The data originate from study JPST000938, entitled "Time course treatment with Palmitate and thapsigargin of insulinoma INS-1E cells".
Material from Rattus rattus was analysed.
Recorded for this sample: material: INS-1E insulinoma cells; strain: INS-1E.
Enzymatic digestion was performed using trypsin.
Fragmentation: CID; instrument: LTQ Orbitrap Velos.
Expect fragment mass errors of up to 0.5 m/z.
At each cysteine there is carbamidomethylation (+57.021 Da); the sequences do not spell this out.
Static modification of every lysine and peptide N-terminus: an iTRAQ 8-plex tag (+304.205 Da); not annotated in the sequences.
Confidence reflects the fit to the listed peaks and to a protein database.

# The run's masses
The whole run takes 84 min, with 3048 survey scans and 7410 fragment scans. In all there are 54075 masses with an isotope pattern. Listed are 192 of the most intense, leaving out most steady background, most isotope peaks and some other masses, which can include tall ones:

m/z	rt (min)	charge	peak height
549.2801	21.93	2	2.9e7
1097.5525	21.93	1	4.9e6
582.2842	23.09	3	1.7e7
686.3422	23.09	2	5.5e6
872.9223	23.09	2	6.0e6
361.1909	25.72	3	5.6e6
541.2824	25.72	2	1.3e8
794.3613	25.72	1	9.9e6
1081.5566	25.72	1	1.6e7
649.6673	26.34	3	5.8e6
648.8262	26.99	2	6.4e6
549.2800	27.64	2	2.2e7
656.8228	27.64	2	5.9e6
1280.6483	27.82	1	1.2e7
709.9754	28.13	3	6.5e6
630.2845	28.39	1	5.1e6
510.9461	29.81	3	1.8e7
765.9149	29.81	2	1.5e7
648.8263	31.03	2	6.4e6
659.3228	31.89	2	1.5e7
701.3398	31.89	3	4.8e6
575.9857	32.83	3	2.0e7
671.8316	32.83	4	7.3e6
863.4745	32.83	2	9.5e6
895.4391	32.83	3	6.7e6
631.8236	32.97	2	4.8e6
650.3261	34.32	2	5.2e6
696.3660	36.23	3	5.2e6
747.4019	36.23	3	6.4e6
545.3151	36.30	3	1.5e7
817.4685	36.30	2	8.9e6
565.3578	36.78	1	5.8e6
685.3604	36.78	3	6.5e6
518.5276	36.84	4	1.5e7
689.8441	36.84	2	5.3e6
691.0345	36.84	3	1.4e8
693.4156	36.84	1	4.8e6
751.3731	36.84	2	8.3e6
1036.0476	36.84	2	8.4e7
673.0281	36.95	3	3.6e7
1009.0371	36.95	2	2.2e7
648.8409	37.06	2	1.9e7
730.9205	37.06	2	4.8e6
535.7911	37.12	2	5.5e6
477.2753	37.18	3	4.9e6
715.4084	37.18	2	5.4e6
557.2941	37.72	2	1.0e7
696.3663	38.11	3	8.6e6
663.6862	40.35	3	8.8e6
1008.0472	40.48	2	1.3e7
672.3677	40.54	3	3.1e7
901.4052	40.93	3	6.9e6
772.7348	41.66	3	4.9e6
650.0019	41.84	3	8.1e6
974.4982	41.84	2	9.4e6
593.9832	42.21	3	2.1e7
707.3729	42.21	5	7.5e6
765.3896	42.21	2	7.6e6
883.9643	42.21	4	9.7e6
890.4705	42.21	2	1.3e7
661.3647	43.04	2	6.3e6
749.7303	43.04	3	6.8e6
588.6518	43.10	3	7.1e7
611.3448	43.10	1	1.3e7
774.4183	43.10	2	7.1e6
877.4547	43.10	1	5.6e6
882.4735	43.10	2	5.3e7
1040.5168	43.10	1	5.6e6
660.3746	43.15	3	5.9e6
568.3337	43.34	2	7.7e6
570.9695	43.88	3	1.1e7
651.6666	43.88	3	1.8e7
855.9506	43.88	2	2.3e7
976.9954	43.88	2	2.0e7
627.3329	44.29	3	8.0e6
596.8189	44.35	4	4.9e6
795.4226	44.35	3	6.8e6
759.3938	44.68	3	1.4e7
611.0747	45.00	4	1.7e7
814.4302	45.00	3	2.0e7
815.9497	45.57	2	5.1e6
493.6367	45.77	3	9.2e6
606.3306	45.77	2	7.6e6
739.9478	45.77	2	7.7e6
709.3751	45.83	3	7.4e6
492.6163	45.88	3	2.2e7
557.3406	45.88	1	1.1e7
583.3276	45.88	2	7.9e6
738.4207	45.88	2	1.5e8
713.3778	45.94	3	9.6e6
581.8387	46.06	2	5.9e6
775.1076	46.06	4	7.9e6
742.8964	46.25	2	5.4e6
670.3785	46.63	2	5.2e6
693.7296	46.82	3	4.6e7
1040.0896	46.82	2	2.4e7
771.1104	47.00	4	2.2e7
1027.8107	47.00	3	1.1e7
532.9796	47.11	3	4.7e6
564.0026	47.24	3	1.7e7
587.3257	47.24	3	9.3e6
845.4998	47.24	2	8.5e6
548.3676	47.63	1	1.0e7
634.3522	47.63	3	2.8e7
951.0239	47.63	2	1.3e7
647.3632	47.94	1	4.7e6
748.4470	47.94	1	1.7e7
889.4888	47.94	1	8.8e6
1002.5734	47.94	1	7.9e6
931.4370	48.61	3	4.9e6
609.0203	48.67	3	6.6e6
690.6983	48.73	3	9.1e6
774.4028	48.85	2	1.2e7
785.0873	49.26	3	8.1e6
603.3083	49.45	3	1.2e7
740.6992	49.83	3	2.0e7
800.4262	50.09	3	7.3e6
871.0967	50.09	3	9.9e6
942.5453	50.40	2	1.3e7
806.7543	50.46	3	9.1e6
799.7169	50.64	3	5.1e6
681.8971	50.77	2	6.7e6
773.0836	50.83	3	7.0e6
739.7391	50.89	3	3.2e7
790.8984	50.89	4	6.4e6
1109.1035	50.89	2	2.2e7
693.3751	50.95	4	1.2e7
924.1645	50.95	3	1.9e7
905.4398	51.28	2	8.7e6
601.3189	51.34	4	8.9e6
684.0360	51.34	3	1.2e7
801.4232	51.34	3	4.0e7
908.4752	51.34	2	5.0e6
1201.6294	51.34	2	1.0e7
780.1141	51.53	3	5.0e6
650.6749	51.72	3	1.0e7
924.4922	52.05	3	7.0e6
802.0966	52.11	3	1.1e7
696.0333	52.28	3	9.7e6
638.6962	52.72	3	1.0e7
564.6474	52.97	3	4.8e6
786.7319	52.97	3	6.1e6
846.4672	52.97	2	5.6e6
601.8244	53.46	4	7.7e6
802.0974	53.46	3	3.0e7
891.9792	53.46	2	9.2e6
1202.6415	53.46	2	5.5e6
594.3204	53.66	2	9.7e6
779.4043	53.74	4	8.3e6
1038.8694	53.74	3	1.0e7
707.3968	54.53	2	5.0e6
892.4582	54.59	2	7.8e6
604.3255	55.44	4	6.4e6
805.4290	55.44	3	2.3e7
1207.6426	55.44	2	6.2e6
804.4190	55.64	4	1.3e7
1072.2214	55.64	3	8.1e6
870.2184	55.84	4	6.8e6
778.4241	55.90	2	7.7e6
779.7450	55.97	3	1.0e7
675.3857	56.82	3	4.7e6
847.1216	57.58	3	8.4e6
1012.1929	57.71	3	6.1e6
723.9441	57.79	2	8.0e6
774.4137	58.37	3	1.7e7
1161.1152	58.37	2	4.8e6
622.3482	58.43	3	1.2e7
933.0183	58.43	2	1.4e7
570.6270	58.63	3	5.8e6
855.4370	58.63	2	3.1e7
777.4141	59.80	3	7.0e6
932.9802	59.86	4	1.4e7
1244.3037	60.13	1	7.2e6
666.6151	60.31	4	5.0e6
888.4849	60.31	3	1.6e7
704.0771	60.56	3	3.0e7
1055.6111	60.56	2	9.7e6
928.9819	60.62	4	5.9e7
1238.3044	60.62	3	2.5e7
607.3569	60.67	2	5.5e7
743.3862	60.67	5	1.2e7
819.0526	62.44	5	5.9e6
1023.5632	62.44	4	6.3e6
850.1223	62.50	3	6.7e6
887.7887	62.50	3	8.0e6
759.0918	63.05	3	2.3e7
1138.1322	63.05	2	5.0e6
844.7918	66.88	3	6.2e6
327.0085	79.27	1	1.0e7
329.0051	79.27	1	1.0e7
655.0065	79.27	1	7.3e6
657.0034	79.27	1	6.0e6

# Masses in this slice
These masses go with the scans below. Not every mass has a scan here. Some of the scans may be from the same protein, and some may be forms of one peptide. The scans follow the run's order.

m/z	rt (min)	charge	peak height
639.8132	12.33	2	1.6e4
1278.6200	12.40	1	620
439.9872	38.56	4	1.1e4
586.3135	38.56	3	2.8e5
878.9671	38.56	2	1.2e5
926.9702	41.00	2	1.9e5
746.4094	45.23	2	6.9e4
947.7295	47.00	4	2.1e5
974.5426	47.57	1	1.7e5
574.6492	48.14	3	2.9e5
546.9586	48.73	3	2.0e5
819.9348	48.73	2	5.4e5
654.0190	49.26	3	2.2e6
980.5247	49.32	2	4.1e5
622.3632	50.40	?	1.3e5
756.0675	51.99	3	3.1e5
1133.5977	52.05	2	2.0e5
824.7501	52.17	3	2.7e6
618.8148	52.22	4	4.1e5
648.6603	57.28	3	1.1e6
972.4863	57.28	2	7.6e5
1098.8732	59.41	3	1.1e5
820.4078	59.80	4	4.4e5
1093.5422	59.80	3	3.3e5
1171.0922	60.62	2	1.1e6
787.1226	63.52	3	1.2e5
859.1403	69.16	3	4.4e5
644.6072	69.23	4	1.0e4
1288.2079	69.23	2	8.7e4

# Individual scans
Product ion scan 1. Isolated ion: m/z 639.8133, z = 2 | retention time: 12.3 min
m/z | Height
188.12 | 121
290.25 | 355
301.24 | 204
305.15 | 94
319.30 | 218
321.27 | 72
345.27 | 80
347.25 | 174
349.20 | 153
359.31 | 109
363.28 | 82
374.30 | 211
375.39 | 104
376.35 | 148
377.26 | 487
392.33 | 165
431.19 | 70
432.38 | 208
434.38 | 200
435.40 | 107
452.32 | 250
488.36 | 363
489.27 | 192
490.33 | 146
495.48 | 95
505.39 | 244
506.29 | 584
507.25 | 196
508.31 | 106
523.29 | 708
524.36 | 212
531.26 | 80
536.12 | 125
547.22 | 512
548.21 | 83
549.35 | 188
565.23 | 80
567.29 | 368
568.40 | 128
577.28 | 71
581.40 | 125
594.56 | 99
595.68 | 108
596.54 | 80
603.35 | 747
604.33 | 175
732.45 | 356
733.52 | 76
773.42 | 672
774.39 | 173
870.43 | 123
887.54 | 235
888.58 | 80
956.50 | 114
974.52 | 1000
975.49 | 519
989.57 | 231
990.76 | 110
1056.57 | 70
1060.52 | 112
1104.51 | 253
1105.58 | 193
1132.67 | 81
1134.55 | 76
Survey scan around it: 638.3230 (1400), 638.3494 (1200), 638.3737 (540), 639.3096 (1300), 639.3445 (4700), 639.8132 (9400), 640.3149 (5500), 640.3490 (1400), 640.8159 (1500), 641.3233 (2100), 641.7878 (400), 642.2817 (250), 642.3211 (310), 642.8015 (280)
Ion assignments: {"290.25": "y2", "547.22": "y5", "773.42": "y7", "887.54": "y8", "392.33": "b1", "506.29": "b2", "603.35": "b3", "732.45": "b4", "989.57": "b7", "1104.51": "b8", "870.43": "y8-17", "488.36": "b2-18", "507.25": "b2+i", "548.21": "y5+i", "604.33": "b3+i", "733.52": "b4+i", "774.39": "y7+i", "888.58": "y8+i", "990.76": "b7+i", "1105.58": "b8+i"}
Putative IDs:
1. SNPEGAEDR [99%]

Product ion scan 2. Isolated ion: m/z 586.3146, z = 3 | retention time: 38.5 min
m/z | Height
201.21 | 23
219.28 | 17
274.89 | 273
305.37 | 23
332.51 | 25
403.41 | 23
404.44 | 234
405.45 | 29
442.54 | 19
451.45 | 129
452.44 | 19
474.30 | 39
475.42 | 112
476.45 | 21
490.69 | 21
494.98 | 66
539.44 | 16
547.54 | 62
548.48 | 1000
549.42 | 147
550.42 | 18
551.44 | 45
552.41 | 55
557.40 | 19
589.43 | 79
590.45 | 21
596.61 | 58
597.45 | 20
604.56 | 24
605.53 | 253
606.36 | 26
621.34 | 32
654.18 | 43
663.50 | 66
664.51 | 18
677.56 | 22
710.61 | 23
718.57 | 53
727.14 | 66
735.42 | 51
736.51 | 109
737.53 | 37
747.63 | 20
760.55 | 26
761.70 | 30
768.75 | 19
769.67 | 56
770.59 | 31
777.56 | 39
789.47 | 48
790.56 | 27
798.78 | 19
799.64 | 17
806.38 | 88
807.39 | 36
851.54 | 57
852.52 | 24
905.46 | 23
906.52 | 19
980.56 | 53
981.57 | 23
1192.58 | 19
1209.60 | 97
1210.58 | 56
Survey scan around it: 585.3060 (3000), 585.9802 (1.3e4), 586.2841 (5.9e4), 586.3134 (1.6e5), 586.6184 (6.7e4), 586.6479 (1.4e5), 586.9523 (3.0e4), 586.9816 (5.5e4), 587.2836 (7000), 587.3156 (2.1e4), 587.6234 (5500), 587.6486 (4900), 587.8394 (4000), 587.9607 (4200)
Ion assignments: {"451.45": "y1", "548.48": "y2", "274.89": "y2^2", "663.50": "y3", "777.56": "y4", "906.52": "y5", "677.56": "y9^2", "404.44": "b1", "475.42": "b2", "589.43": "b3", "736.51": "b4", "851.54": "b5", "980.56": "b6", "1209.60": "b8", "605.53": "b8^2", "760.55": "y4-17", "718.57": "b4-18", "405.45": "b1+i", "452.44": "y1+i", "476.45": "b2+i", "549.42": "y2+i", "590.45": "b3+i", "664.51": "y3+i", "737.53": "b4+i", "852.52": "b5+i", "981.57": "b6+i", "1210.58": "b8+i"}
Putative IDs:
1. VANFDENDPK [99%]

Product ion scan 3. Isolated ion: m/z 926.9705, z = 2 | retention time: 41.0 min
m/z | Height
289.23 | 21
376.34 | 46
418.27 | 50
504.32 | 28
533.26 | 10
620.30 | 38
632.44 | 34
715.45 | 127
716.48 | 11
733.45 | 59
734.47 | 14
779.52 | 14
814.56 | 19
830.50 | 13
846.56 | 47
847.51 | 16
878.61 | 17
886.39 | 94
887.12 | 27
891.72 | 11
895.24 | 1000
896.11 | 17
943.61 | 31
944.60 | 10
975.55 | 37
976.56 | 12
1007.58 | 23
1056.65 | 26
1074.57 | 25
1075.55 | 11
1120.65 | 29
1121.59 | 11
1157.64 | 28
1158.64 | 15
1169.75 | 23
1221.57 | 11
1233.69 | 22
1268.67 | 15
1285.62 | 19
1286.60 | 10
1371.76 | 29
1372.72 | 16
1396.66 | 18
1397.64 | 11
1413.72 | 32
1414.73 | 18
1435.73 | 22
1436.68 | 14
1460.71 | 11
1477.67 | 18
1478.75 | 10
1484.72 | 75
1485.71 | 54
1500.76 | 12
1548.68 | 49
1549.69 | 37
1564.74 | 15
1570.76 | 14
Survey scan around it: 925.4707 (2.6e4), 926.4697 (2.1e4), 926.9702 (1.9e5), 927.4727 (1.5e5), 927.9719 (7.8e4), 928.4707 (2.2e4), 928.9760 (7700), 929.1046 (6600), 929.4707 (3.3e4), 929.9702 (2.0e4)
Ion assignments: {"289.23": "y2", "418.27": "y3", "533.26": "y4", "620.30": "y5", "733.45": "y6", "846.56": "y7", "975.55": "y8", "1074.57": "y9", "376.34": "b1", "504.32": "b2", "632.44": "b3", "1007.58": "b6", "1120.65": "b7", "1233.69": "b8", "1435.73": "b10", "715.45": "y6-18", "1056.65": "y9-18", "734.47": "y6+i", "847.51": "y7+i", "976.56": "y8+i", "1075.55": "y9+i", "1121.59": "b7+i", "1436.68": "b10+i"}
Putative IDs:
1. AQQM[Oxidation]VEILSDENR [99%]

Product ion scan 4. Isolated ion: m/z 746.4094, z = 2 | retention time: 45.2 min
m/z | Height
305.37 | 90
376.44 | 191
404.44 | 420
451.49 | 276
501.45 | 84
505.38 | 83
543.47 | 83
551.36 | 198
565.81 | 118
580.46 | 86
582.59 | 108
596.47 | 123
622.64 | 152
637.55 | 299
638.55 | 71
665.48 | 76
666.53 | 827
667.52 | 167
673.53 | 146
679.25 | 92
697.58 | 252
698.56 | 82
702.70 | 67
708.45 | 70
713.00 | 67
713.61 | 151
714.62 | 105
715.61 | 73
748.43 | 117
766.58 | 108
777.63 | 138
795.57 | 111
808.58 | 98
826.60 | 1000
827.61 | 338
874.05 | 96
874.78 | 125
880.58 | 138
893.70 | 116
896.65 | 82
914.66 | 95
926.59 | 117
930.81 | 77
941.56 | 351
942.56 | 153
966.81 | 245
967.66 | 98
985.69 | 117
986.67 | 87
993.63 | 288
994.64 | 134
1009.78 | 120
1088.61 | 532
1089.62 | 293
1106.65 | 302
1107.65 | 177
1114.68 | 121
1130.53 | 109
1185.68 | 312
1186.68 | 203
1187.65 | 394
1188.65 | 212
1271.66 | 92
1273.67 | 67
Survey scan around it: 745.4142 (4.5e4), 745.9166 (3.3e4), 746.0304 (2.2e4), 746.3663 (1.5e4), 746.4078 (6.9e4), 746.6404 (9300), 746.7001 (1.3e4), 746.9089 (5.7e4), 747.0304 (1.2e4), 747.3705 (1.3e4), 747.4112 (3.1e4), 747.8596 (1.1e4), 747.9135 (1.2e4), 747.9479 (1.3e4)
Ion assignments: {"596.47": "y5", "697.58": "y6", "826.60": "y7", "941.56": "y8", "1088.61": "y9", "404.44": "b1", "551.36": "b2", "666.53": "b3", "795.57": "b4", "896.65": "b5", "993.63": "b6", "1106.65": "b7", "808.58": "y7-18", "777.63": "b4-18", "376.44": "a1", "667.52": "b3+i", "698.56": "y6+i", "827.61": "y7+i", "942.56": "y8+i", "994.64": "b6+i", "1089.62": "y9+i", "1107.65": "b7+i"}
Putative IDs:
1. VFN[Deamidated]ETPINPR [99%]

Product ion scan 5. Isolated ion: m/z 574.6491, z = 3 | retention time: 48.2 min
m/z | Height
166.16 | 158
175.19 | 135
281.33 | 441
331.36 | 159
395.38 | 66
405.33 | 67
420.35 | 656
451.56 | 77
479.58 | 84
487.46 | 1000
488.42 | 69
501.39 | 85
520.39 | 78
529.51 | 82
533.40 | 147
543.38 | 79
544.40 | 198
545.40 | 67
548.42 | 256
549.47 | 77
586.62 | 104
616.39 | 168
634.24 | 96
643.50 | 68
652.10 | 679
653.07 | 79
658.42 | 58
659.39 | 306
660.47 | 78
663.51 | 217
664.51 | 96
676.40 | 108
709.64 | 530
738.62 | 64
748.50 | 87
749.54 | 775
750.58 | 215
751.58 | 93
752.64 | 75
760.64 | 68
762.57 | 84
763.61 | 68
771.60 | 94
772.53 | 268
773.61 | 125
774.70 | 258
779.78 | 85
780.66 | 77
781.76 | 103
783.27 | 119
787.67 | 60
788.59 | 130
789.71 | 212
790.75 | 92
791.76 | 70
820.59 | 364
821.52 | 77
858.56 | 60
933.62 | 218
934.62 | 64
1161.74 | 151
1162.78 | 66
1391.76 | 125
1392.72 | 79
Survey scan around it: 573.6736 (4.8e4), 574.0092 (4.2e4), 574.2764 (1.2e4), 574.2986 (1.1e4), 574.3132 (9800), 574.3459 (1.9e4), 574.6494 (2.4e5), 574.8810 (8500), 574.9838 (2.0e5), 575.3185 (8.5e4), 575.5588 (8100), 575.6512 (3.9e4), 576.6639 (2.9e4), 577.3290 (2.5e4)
Ion assignments: {"175.19": "y1", "331.36": "y2", "166.16": "y2^2", "281.33": "y4^2", "676.40": "y5", "395.38": "y6^2", "487.46": "y8^2", "652.10": "y11^2", "420.35": "b1", "533.40": "b2", "749.54": "b4", "820.59": "b5", "933.62": "b6", "1161.74": "b8", "1391.76": "b10", "774.70": "b11^2", "543.38": "y4-18", "544.40": "y4-17", "658.42": "y5-18", "659.39": "y5-17", "772.53": "y6-17", "586.62": "y10-18^2", "616.39": "b3-18", "545.40": "y4-17+i", "660.47": "y5-17+i", "750.58": "b4+i", "773.61": "y6-17+i", "821.52": "b5+i", "934.62": "b6+i", "1162.78": "b8+i", "1392.72": "b10+i"}
Putative IDs:
1. DLTDALLDTERR [99%]

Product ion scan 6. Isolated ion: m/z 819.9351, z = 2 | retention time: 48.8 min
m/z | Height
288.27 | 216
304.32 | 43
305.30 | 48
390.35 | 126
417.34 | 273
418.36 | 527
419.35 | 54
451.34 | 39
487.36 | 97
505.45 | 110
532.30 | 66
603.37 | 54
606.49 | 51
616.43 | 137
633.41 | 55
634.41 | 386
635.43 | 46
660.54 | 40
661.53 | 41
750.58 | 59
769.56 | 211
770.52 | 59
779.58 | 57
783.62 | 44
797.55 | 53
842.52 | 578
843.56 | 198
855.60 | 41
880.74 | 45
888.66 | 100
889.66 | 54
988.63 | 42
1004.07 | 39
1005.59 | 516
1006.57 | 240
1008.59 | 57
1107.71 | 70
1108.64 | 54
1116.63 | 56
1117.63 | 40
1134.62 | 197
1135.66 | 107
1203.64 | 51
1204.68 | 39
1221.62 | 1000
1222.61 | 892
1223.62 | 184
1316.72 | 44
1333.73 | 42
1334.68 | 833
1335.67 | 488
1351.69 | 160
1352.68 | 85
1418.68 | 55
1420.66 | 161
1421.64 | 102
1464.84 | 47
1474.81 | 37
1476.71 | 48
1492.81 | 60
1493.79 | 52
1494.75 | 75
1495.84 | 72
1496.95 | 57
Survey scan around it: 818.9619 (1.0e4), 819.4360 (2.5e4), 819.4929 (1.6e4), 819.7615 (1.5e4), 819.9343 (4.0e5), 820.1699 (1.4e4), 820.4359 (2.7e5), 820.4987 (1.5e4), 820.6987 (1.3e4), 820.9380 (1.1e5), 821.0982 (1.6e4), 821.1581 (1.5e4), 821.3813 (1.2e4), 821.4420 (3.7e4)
Ion assignments: {"288.27": "y2", "417.34": "y3", "532.30": "y4", "842.52": "y7", "1005.59": "y8", "1134.62": "y9", "1221.62": "y10", "418.36": "b1", "505.45": "b2", "634.41": "b3", "797.55": "b4", "1008.59": "b6", "1107.71": "b7", "1351.69": "b9", "1464.84": "b10", "988.63": "y8-17", "1116.63": "y9-18", "1203.64": "y10-18", "487.36": "b2-18", "616.43": "b3-18", "779.58": "b4-18", "1333.73": "b9-18", "1334.68": "b9-17", "390.35": "a1", "606.49": "a3", "769.56": "a4", "419.35": "b1+i", "635.43": "b3+i", "843.56": "y7+i", "1006.57": "y8+i", "1108.64": "b7+i", "1135.66": "y9+i", "1335.67": "b9-17+i", "1352.68": "b9+i"}
Putative IDs:
1. LSEYPNVDELR [99%]

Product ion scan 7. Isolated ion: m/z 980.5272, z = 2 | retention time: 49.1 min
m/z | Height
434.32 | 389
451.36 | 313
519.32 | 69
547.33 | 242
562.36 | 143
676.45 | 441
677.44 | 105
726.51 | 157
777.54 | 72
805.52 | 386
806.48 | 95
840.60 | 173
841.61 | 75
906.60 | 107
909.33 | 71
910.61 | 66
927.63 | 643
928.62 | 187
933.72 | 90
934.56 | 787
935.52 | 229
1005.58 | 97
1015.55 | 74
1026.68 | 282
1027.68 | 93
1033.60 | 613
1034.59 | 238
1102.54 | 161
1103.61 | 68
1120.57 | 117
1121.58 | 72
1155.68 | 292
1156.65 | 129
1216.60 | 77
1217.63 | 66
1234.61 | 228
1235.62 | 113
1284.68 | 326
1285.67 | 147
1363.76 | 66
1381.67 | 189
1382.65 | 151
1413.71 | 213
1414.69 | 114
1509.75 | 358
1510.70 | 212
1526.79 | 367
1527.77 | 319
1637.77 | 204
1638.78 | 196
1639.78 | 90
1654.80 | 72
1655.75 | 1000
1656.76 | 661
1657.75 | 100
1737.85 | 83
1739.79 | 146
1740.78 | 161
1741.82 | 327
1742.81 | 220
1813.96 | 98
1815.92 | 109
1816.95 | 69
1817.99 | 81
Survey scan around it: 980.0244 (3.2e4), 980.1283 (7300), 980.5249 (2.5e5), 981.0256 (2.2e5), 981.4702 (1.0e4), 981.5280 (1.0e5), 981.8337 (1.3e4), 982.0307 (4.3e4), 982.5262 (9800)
Ion assignments: {"451.36": "y1", "726.51": "y3", "840.60": "y4", "927.63": "y5", "1026.68": "y6", "1155.68": "y7", "1284.68": "y8", "1413.71": "y9", "1526.79": "y10", "434.32": "b1", "547.33": "b2", "676.45": "b3", "805.52": "b4", "934.56": "b5", "1033.60": "b6", "1120.57": "b7", "1234.61": "b8", "1381.67": "b9", "1509.75": "b10", "562.36": "y2-17", "910.61": "y5-17", "1015.55": "b6-18", "1102.54": "b7-18", "1216.60": "b8-18", "1363.76": "b9-18", "519.32": "a2", "777.54": "a4", "1005.58": "a6", "677.44": "b3+i", "806.48": "b4+i", "841.61": "y4+i", "928.62": "y5+i", "935.52": "b5+i", "1027.68": "y6+i", "1034.59": "b6+i", "1121.58": "b7+i", "1156.65": "y7+i", "1235.62": "b8+i", "1285.67": "y8+i", "1382.65": "b9+i", "1414.69": "y9+i", "1510.70": "b10+i", "1527.77": "y10+i"}
Putative IDs:
1. ELEEEVSNFQK [99%]

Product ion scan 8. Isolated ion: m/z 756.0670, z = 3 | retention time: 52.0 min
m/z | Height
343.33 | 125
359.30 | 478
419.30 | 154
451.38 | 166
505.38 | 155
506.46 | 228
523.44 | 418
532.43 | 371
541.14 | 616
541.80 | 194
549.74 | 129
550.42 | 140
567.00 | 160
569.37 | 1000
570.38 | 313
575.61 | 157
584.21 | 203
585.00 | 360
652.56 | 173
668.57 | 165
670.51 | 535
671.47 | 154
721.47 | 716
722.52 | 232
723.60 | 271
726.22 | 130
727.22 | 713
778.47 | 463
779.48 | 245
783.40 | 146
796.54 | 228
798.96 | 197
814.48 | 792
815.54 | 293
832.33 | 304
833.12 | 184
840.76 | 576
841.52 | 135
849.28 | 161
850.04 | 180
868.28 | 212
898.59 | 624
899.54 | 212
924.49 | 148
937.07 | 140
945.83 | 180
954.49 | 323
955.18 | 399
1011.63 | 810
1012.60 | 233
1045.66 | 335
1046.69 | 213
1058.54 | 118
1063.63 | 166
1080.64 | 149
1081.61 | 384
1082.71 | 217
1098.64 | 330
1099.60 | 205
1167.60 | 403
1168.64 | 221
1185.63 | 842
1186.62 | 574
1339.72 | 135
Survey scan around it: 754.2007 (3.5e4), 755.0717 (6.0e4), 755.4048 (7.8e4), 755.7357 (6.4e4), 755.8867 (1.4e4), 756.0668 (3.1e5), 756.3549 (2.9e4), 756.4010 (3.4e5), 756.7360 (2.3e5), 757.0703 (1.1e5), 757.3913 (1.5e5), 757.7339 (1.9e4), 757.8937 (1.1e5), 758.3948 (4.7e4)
Ion assignments: {"359.30": "y3", "569.37": "y5", "814.48": "y8", "1081.61": "y11", "541.80": "y11^2", "585.00": "y12^2", "505.38": "b2", "668.57": "b3", "783.40": "b4", "1011.63": "b6", "506.46": "b6^2", "1098.64": "b7", "1185.63": "b8", "1339.72": "b10", "727.22": "b11^2", "798.96": "b13^2", "954.49": "b16^2", "796.54": "y8-18", "1063.63": "y11-18", "1080.64": "b7-18", "840.76": "b14-18^2", "670.51": "y6 or b10^2", "570.38": "y5+i", "815.54": "y8+i", "1012.60": "b6+i", "1082.71": "y11+i", "1099.60": "b7+i", "1186.62": "b8+i"}
Putative IDs:
1. SIYDDISSPGLGSTPLPSR [99%]

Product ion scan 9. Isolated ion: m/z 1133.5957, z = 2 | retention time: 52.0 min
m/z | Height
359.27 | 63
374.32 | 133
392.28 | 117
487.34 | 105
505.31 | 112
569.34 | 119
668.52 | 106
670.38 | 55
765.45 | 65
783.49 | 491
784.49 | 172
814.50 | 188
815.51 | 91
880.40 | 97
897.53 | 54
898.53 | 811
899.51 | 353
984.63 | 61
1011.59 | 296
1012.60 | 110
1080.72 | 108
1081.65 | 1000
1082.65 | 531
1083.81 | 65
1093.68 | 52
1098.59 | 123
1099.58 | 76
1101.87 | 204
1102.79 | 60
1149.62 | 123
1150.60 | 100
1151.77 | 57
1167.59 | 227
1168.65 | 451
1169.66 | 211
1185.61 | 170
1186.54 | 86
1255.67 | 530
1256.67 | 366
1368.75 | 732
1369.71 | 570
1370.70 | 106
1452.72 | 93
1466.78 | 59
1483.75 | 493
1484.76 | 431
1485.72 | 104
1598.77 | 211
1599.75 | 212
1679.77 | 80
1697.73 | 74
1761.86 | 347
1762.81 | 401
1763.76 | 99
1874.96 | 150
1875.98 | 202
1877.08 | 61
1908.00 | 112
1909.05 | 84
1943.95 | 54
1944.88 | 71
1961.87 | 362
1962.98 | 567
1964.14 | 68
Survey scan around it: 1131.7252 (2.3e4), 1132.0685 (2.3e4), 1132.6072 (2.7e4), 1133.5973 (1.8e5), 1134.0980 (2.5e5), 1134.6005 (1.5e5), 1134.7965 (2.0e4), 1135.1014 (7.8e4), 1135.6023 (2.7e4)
Same neutral mass as scan 8, at another charge and at about the same time. Shared peaks include scan 8's b4, b6, b7, b8, y3, y5, y8 and y11.
Ion assignments: {"359.27": "y3", "569.34": "y5", "670.38": "y6", "814.50": "y8", "984.63": "y10", "1081.65": "y11", "1168.65": "y12", "1255.67": "y13", "1368.75": "y14", "1483.75": "y15", "1598.77": "y16", "1761.86": "y17", "1874.96": "y18", "392.28": "b1", "505.31": "b2", "668.52": "b3", "783.49": "b4", "898.53": "b5", "1011.59": "b6", "1098.59": "b7", "1185.61": "b8", "1452.72": "b11", "1697.73": "b14", "1908.00": "b16", "1466.78": "y15-17", "487.34": "b2-18", "765.45": "b4-18", "880.40": "b5-18", "1167.59": "b8-18", "1679.77": "b14-18", "784.49": "b4+i", "815.51": "y8+i", "899.51": "b5+i", "1012.60": "b6+i", "1082.65": "y11+i", "1099.58": "b7+i", "1169.66": "y12+i", "1186.54": "b8+i", "1256.67": "y13+i", "1369.71": "y14+i", "1484.76": "y15+i", "1599.75": "y16+i", "1762.81": "y17+i", "1875.98": "y18+i", "1909.05": "b16+i"}
Putative IDs:
1. SIYDDISSPGLGSTPLPSR [99%]

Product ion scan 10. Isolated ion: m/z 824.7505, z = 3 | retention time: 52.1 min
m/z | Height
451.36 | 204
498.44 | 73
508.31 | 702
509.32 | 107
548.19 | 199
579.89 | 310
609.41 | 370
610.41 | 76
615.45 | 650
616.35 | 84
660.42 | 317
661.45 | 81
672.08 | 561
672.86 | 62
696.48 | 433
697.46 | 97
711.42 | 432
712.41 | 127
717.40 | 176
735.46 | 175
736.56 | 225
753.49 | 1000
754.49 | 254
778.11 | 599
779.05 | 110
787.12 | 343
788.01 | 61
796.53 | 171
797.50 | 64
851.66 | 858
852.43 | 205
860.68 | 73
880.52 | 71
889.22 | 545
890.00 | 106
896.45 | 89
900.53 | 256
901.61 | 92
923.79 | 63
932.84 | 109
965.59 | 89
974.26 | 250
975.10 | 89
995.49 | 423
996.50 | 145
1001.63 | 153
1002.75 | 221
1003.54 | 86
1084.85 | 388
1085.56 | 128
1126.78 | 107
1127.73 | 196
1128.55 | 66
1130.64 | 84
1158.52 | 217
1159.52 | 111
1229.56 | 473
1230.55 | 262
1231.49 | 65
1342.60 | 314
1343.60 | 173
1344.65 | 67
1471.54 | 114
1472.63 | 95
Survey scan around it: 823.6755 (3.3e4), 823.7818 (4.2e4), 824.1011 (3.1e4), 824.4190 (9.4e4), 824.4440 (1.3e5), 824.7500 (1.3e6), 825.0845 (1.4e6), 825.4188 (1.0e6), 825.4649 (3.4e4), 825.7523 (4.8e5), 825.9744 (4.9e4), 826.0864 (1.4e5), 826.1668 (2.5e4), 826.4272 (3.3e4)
Ion assignments: {"451.36": "y1", "508.31": "y2", "609.41": "y3", "696.48": "y4", "753.49": "y5", "900.53": "y6", "1001.63": "y7", "1130.64": "y8", "896.45": "b5", "995.49": "b6", "498.44": "b6^2", "1158.52": "b7", "579.89": "b7^2", "1229.56": "b8", "615.45": "b8^2", "1342.60": "b9", "672.08": "b9^2", "736.56": "b10^2", "787.12": "b11^2", "860.68": "b12^2", "889.22": "b13^2", "932.84": "b14^2", "735.46": "y5-18", "778.11": "b11-18^2", "851.66": "b12-18^2", "509.32": "y2+i", "610.41": "y3+i", "697.46": "y4+i", "754.49": "y5+i", "901.61": "y6+i", "996.50": "b6+i", "1159.52": "b7+i", "1230.55": "b8+i", "1343.60": "b9+i"}
Putative IDs:
1. M[Oxidation]EEGEVYAIETFGSTGK [99%]

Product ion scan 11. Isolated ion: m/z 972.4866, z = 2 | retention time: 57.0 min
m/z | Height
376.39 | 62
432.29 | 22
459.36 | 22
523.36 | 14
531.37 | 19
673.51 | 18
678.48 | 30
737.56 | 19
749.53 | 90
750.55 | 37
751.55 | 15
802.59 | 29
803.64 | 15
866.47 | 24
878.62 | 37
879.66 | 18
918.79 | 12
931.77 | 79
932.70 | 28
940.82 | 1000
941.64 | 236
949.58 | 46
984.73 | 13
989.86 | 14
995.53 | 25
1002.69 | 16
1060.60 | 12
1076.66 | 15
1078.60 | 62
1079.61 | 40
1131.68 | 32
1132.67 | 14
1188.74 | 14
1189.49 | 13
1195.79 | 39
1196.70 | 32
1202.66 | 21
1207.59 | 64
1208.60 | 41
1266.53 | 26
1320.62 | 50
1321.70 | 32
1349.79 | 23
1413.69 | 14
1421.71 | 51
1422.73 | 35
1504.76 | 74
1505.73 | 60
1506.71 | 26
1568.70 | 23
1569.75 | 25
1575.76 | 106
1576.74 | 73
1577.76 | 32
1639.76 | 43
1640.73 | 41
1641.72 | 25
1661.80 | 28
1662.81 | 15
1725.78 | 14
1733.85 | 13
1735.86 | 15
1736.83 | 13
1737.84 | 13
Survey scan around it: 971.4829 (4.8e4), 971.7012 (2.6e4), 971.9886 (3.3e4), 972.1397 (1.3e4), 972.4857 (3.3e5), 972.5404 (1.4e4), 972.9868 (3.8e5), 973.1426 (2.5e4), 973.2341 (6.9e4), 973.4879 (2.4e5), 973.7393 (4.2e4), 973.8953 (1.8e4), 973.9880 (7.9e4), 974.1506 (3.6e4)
Ion assignments: {"432.29": "y4", "531.37": "y5", "678.48": "y6", "749.53": "y7", "878.62": "y8", "949.58": "y9", "1078.60": "y10", "1207.59": "y11", "1320.62": "y12", "1421.71": "y13", "1568.70": "y14", "376.39": "b1", "866.47": "b5", "995.53": "b6", "1195.79": "b8", "1266.53": "b9", "1569.75": "b12", "750.55": "y7+i", "879.66": "y8+i", "1079.61": "y10+i", "1196.70": "b8+i", "1208.60": "y11+i", "1321.70": "y12+i", "1422.73": "y13+i"}
Putative IDs:
1. AM[Oxidation]TLEEAEAFVGAER [99%]

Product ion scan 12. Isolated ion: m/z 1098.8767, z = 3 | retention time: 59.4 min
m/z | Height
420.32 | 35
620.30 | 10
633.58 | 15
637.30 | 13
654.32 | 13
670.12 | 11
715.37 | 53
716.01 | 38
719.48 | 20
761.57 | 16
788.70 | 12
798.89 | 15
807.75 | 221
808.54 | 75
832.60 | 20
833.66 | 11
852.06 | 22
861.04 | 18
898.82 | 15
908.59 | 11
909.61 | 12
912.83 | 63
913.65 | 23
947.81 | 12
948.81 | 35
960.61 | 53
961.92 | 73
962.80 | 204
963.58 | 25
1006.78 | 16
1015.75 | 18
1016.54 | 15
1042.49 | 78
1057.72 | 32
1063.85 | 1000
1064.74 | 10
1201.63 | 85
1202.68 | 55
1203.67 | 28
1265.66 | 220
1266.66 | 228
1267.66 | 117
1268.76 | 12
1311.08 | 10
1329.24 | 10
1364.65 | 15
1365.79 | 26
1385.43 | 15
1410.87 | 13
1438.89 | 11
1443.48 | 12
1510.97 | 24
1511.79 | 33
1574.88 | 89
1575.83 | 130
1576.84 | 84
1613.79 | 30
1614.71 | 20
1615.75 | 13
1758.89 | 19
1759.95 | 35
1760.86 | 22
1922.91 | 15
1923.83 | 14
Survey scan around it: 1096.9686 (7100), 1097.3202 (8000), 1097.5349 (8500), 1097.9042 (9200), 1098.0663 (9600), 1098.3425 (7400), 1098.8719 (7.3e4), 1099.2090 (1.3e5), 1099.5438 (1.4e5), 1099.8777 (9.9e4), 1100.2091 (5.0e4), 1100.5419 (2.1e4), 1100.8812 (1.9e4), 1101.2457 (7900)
Ion assignments: nothing assigned
Putative IDs: unknown

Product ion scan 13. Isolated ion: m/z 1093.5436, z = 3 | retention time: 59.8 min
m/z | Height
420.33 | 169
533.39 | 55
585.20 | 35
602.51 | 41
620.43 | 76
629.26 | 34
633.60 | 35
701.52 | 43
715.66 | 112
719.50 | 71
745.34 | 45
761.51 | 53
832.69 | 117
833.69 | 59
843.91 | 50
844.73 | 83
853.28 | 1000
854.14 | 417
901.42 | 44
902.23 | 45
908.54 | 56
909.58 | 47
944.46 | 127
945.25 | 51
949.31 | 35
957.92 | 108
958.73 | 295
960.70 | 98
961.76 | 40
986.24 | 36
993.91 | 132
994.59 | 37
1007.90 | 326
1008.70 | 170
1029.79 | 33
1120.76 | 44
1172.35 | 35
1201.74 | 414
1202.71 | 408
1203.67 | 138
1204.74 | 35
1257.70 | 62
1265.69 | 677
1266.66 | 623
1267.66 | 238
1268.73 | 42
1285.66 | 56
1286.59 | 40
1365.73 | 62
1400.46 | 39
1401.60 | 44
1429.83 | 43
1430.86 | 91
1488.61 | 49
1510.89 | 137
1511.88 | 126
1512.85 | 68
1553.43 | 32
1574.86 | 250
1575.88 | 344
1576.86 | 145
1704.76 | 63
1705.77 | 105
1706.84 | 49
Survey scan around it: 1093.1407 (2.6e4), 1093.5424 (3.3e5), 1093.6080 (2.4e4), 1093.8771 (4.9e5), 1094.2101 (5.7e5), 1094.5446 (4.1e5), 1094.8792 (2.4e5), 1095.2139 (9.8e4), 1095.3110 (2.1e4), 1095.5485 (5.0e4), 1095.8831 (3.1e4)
Ion assignments: {"761.51": "y7", "908.54": "y8", "1265.69": "y11", "633.60": "y11^2", "1574.86": "y14", "420.33": "b1", "533.39": "b2", "620.43": "b3", "719.50": "b4", "832.69": "b5", "960.70": "b6", "1120.76": "b7", "1257.70": "b8", "1429.83": "b10", "715.66": "b10^2", "1704.76": "b12", "853.28": "b12^2", "901.42": "b13^2", "957.92": "b14^2", "1007.90": "b15^2", "1488.61": "b24^2", "602.51": "b3-18", "701.52": "b4-18", "833.69": "b5+i", "961.76": "b6+i", "1266.66": "y11+i"}
Putative IDs:
1. DISVLQCHGDCDPLVPLM[Oxidation]FGSLTVER [99%]

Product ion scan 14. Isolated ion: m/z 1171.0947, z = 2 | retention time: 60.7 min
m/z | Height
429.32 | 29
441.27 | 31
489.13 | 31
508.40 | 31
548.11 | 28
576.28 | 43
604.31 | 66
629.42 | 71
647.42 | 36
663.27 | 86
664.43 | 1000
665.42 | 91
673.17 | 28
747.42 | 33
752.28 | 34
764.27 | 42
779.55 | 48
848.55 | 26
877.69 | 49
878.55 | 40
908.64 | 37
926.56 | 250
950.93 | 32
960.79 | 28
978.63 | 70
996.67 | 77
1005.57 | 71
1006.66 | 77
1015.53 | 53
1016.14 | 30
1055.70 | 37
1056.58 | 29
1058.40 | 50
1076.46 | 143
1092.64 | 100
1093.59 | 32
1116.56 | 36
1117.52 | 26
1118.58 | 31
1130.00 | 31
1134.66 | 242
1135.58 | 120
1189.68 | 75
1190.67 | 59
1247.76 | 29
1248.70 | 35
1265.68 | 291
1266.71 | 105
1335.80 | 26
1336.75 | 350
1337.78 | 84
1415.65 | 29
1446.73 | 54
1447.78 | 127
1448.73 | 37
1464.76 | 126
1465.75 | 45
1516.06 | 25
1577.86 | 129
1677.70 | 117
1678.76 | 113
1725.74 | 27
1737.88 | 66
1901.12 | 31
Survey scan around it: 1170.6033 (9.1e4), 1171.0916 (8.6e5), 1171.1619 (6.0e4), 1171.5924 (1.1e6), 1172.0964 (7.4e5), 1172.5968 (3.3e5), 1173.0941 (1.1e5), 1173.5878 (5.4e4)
Ion assignments: nothing assigned
Putative IDs: no confident match

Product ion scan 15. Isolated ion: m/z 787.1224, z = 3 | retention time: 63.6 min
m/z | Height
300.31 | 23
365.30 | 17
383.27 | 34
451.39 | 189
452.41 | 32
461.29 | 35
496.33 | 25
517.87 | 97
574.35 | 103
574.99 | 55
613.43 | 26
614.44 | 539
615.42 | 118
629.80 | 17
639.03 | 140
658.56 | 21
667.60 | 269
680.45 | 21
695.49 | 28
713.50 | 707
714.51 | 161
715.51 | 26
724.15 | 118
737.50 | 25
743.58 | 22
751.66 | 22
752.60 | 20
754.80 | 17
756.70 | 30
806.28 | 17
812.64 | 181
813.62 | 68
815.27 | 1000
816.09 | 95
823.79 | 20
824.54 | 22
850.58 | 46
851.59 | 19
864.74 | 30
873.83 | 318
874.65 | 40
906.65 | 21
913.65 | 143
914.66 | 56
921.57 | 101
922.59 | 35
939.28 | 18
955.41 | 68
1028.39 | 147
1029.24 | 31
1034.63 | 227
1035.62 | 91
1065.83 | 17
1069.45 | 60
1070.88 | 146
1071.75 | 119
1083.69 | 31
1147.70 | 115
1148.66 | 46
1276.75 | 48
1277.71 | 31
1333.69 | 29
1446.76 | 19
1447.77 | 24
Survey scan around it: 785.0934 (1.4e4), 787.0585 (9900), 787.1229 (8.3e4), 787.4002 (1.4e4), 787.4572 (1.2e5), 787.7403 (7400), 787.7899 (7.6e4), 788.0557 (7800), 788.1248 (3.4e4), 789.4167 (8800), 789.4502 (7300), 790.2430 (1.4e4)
Ion assignments: {"451.39": "y1", "614.44": "y2", "713.50": "y3", "812.64": "y4", "913.65": "y5", "1083.69": "y7", "737.50": "b4", "850.58": "b5", "921.57": "b6", "1034.63": "b7", "517.87": "b7^2", "1147.70": "b8", "574.35": "b8^2", "1276.75": "b9", "639.03": "b9^2", "1333.69": "b10", "667.60": "b10^2", "1446.76": "b11", "724.15": "b11^2", "873.83": "b14^2", "695.49": "y3-18", "658.56": "b10-18^2", "815.27": "b13-18^2", "864.74": "b14-18^2", "452.41": "y1+i", "615.42": "y2+i", "714.51": "y3+i", "813.62": "y4+i", "851.59": "b5+i", "914.66": "y5+i", "922.59": "b6+i", "1035.62": "b7+i", "1148.66": "b8+i", "1277.71": "b9+i"}
Putative IDs:
1. TDSEIALLEGLTVVYK [99%]

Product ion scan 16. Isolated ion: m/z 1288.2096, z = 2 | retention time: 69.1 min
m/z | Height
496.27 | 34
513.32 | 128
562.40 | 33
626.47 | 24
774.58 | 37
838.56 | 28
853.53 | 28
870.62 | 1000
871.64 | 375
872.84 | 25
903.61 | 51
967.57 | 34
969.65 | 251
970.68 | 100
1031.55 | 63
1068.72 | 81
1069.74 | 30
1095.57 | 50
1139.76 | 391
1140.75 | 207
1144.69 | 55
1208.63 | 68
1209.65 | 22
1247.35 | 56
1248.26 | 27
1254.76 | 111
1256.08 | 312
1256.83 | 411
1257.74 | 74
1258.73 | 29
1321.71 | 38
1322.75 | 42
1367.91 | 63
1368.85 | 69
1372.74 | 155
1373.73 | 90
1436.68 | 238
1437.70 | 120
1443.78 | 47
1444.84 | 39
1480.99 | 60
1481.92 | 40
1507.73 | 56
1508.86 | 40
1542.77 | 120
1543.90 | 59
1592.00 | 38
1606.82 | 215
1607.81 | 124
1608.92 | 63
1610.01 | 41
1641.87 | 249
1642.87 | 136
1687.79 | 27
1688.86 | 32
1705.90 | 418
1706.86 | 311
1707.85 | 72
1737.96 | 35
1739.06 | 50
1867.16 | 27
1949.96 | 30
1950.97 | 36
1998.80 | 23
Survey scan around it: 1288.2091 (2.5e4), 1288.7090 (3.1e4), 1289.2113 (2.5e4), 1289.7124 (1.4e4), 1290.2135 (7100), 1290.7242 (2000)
Ion assignments: {"513.32": "y4", "626.47": "y5", "870.62": "y7", "969.65": "y8", "1068.72": "y9", "1139.76": "y10", "1254.76": "y11", "1367.91": "y12", "1480.99": "y13", "1737.96": "y15", "1867.16": "y16", "562.40": "b3", "838.56": "b5", "967.57": "b6", "1095.57": "b7", "1208.63": "b8", "1321.71": "b9", "1436.68": "b10", "1507.73": "b11", "1606.82": "b12", "1705.90": "b13", "1949.96": "b15", "496.27": "y4-17", "853.53": "y7-17", "1592.00": "y14-17", "1688.86": "b13-17", "871.64": "y7+i", "970.68": "y8+i", "1069.74": "y9+i", "1140.75": "y10+i", "1209.65": "b8+i", "1437.70": "b10+i", "1481.92": "y13+i", "1508.86": "b11+i", "1607.81": "b12+i", "1706.86": "b13+i", "1950.97": "b15+i"}
Putative IDs:
1. SGIM[Oxidation]EEQLLDAVVPFLPLQR [99%]

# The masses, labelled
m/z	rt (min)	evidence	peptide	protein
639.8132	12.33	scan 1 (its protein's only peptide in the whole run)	SNPEGAEDR	Babam1 (rests on one peptide)
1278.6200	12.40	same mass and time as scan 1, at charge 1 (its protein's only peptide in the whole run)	SNPEGAEDR	Babam1 (rests on one peptide)
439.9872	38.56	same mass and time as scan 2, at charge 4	VANFDENDPK	Gdi1
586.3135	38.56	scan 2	VANFDENDPK	Gdi1
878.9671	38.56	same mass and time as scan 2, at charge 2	VANFDENDPK	Gdi1
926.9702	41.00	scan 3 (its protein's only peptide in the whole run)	AQQM[Oxidation]VEILSDENR	Amot (rests on one peptide)
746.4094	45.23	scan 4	VFN[Deamidated]ETPINPR	Copg1
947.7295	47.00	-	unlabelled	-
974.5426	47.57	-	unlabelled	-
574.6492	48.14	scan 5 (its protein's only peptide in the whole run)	DLTDALLDTERR	Atg2a (rests on one peptide)
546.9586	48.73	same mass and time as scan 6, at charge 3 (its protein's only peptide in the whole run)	LSEYPNVDELR	Arhgef12 (rests on one peptide)
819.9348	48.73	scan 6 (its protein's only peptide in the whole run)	LSEYPNVDELR	Arhgef12 (rests on one peptide)
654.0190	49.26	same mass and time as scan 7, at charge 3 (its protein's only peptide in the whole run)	ELEEEVSNFQK	Septin11 (rests on one peptide)
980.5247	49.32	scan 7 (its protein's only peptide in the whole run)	ELEEEVSNFQK	Septin11 (rests on one peptide)
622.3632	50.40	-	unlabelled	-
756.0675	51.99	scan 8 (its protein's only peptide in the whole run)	SIYDDISSPGLGSTPLPSR	Nup35 (rests on one peptide)
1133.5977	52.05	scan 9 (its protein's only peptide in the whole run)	SIYDDISSPGLGSTPLPSR	Nup35 (rests on one peptide)
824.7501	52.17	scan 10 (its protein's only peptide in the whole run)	M[Oxidation]EEGEVYAIETFGSTGK	Metap2 (rests on one peptide)
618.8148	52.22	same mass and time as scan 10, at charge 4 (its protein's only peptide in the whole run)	M[Oxidation]EEGEVYAIETFGSTGK	Metap2 (rests on one peptide)
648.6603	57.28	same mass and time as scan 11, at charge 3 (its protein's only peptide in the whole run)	AM[Oxidation]TLEEAEAFVGAER	Plxnb2 (rests on one peptide)
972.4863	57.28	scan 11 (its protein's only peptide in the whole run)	AM[Oxidation]TLEEAEAFVGAER	Plxnb2 (rests on one peptide)
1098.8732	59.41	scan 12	unlabelled	-
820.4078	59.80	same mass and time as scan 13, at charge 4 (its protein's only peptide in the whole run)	DISVLQCHGDCDPLVPLM[Oxidation]FGSLTVER	Lypla1 (rests on one peptide)
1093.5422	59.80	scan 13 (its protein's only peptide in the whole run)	DISVLQCHGDCDPLVPLM[Oxidation]FGSLTVER	Lypla1 (rests on one peptide)
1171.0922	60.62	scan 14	unlabelled	-
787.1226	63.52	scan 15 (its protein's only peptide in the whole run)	TDSEIALLEGLTVVYK	Copz1 (rests on one peptide)
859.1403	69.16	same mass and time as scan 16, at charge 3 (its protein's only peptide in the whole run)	SGIM[Oxidation]EEQLLDAVVPFLPLQR	Tor2a (rests on one peptide)
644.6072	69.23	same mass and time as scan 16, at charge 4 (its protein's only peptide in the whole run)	SGIM[Oxidation]EEQLLDAVVPFLPLQR	Tor2a (rests on one peptide)
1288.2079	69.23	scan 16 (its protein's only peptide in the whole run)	SGIM[Oxidation]EEQLLDAVVPFLPLQR	Tor2a (rests on one peptide)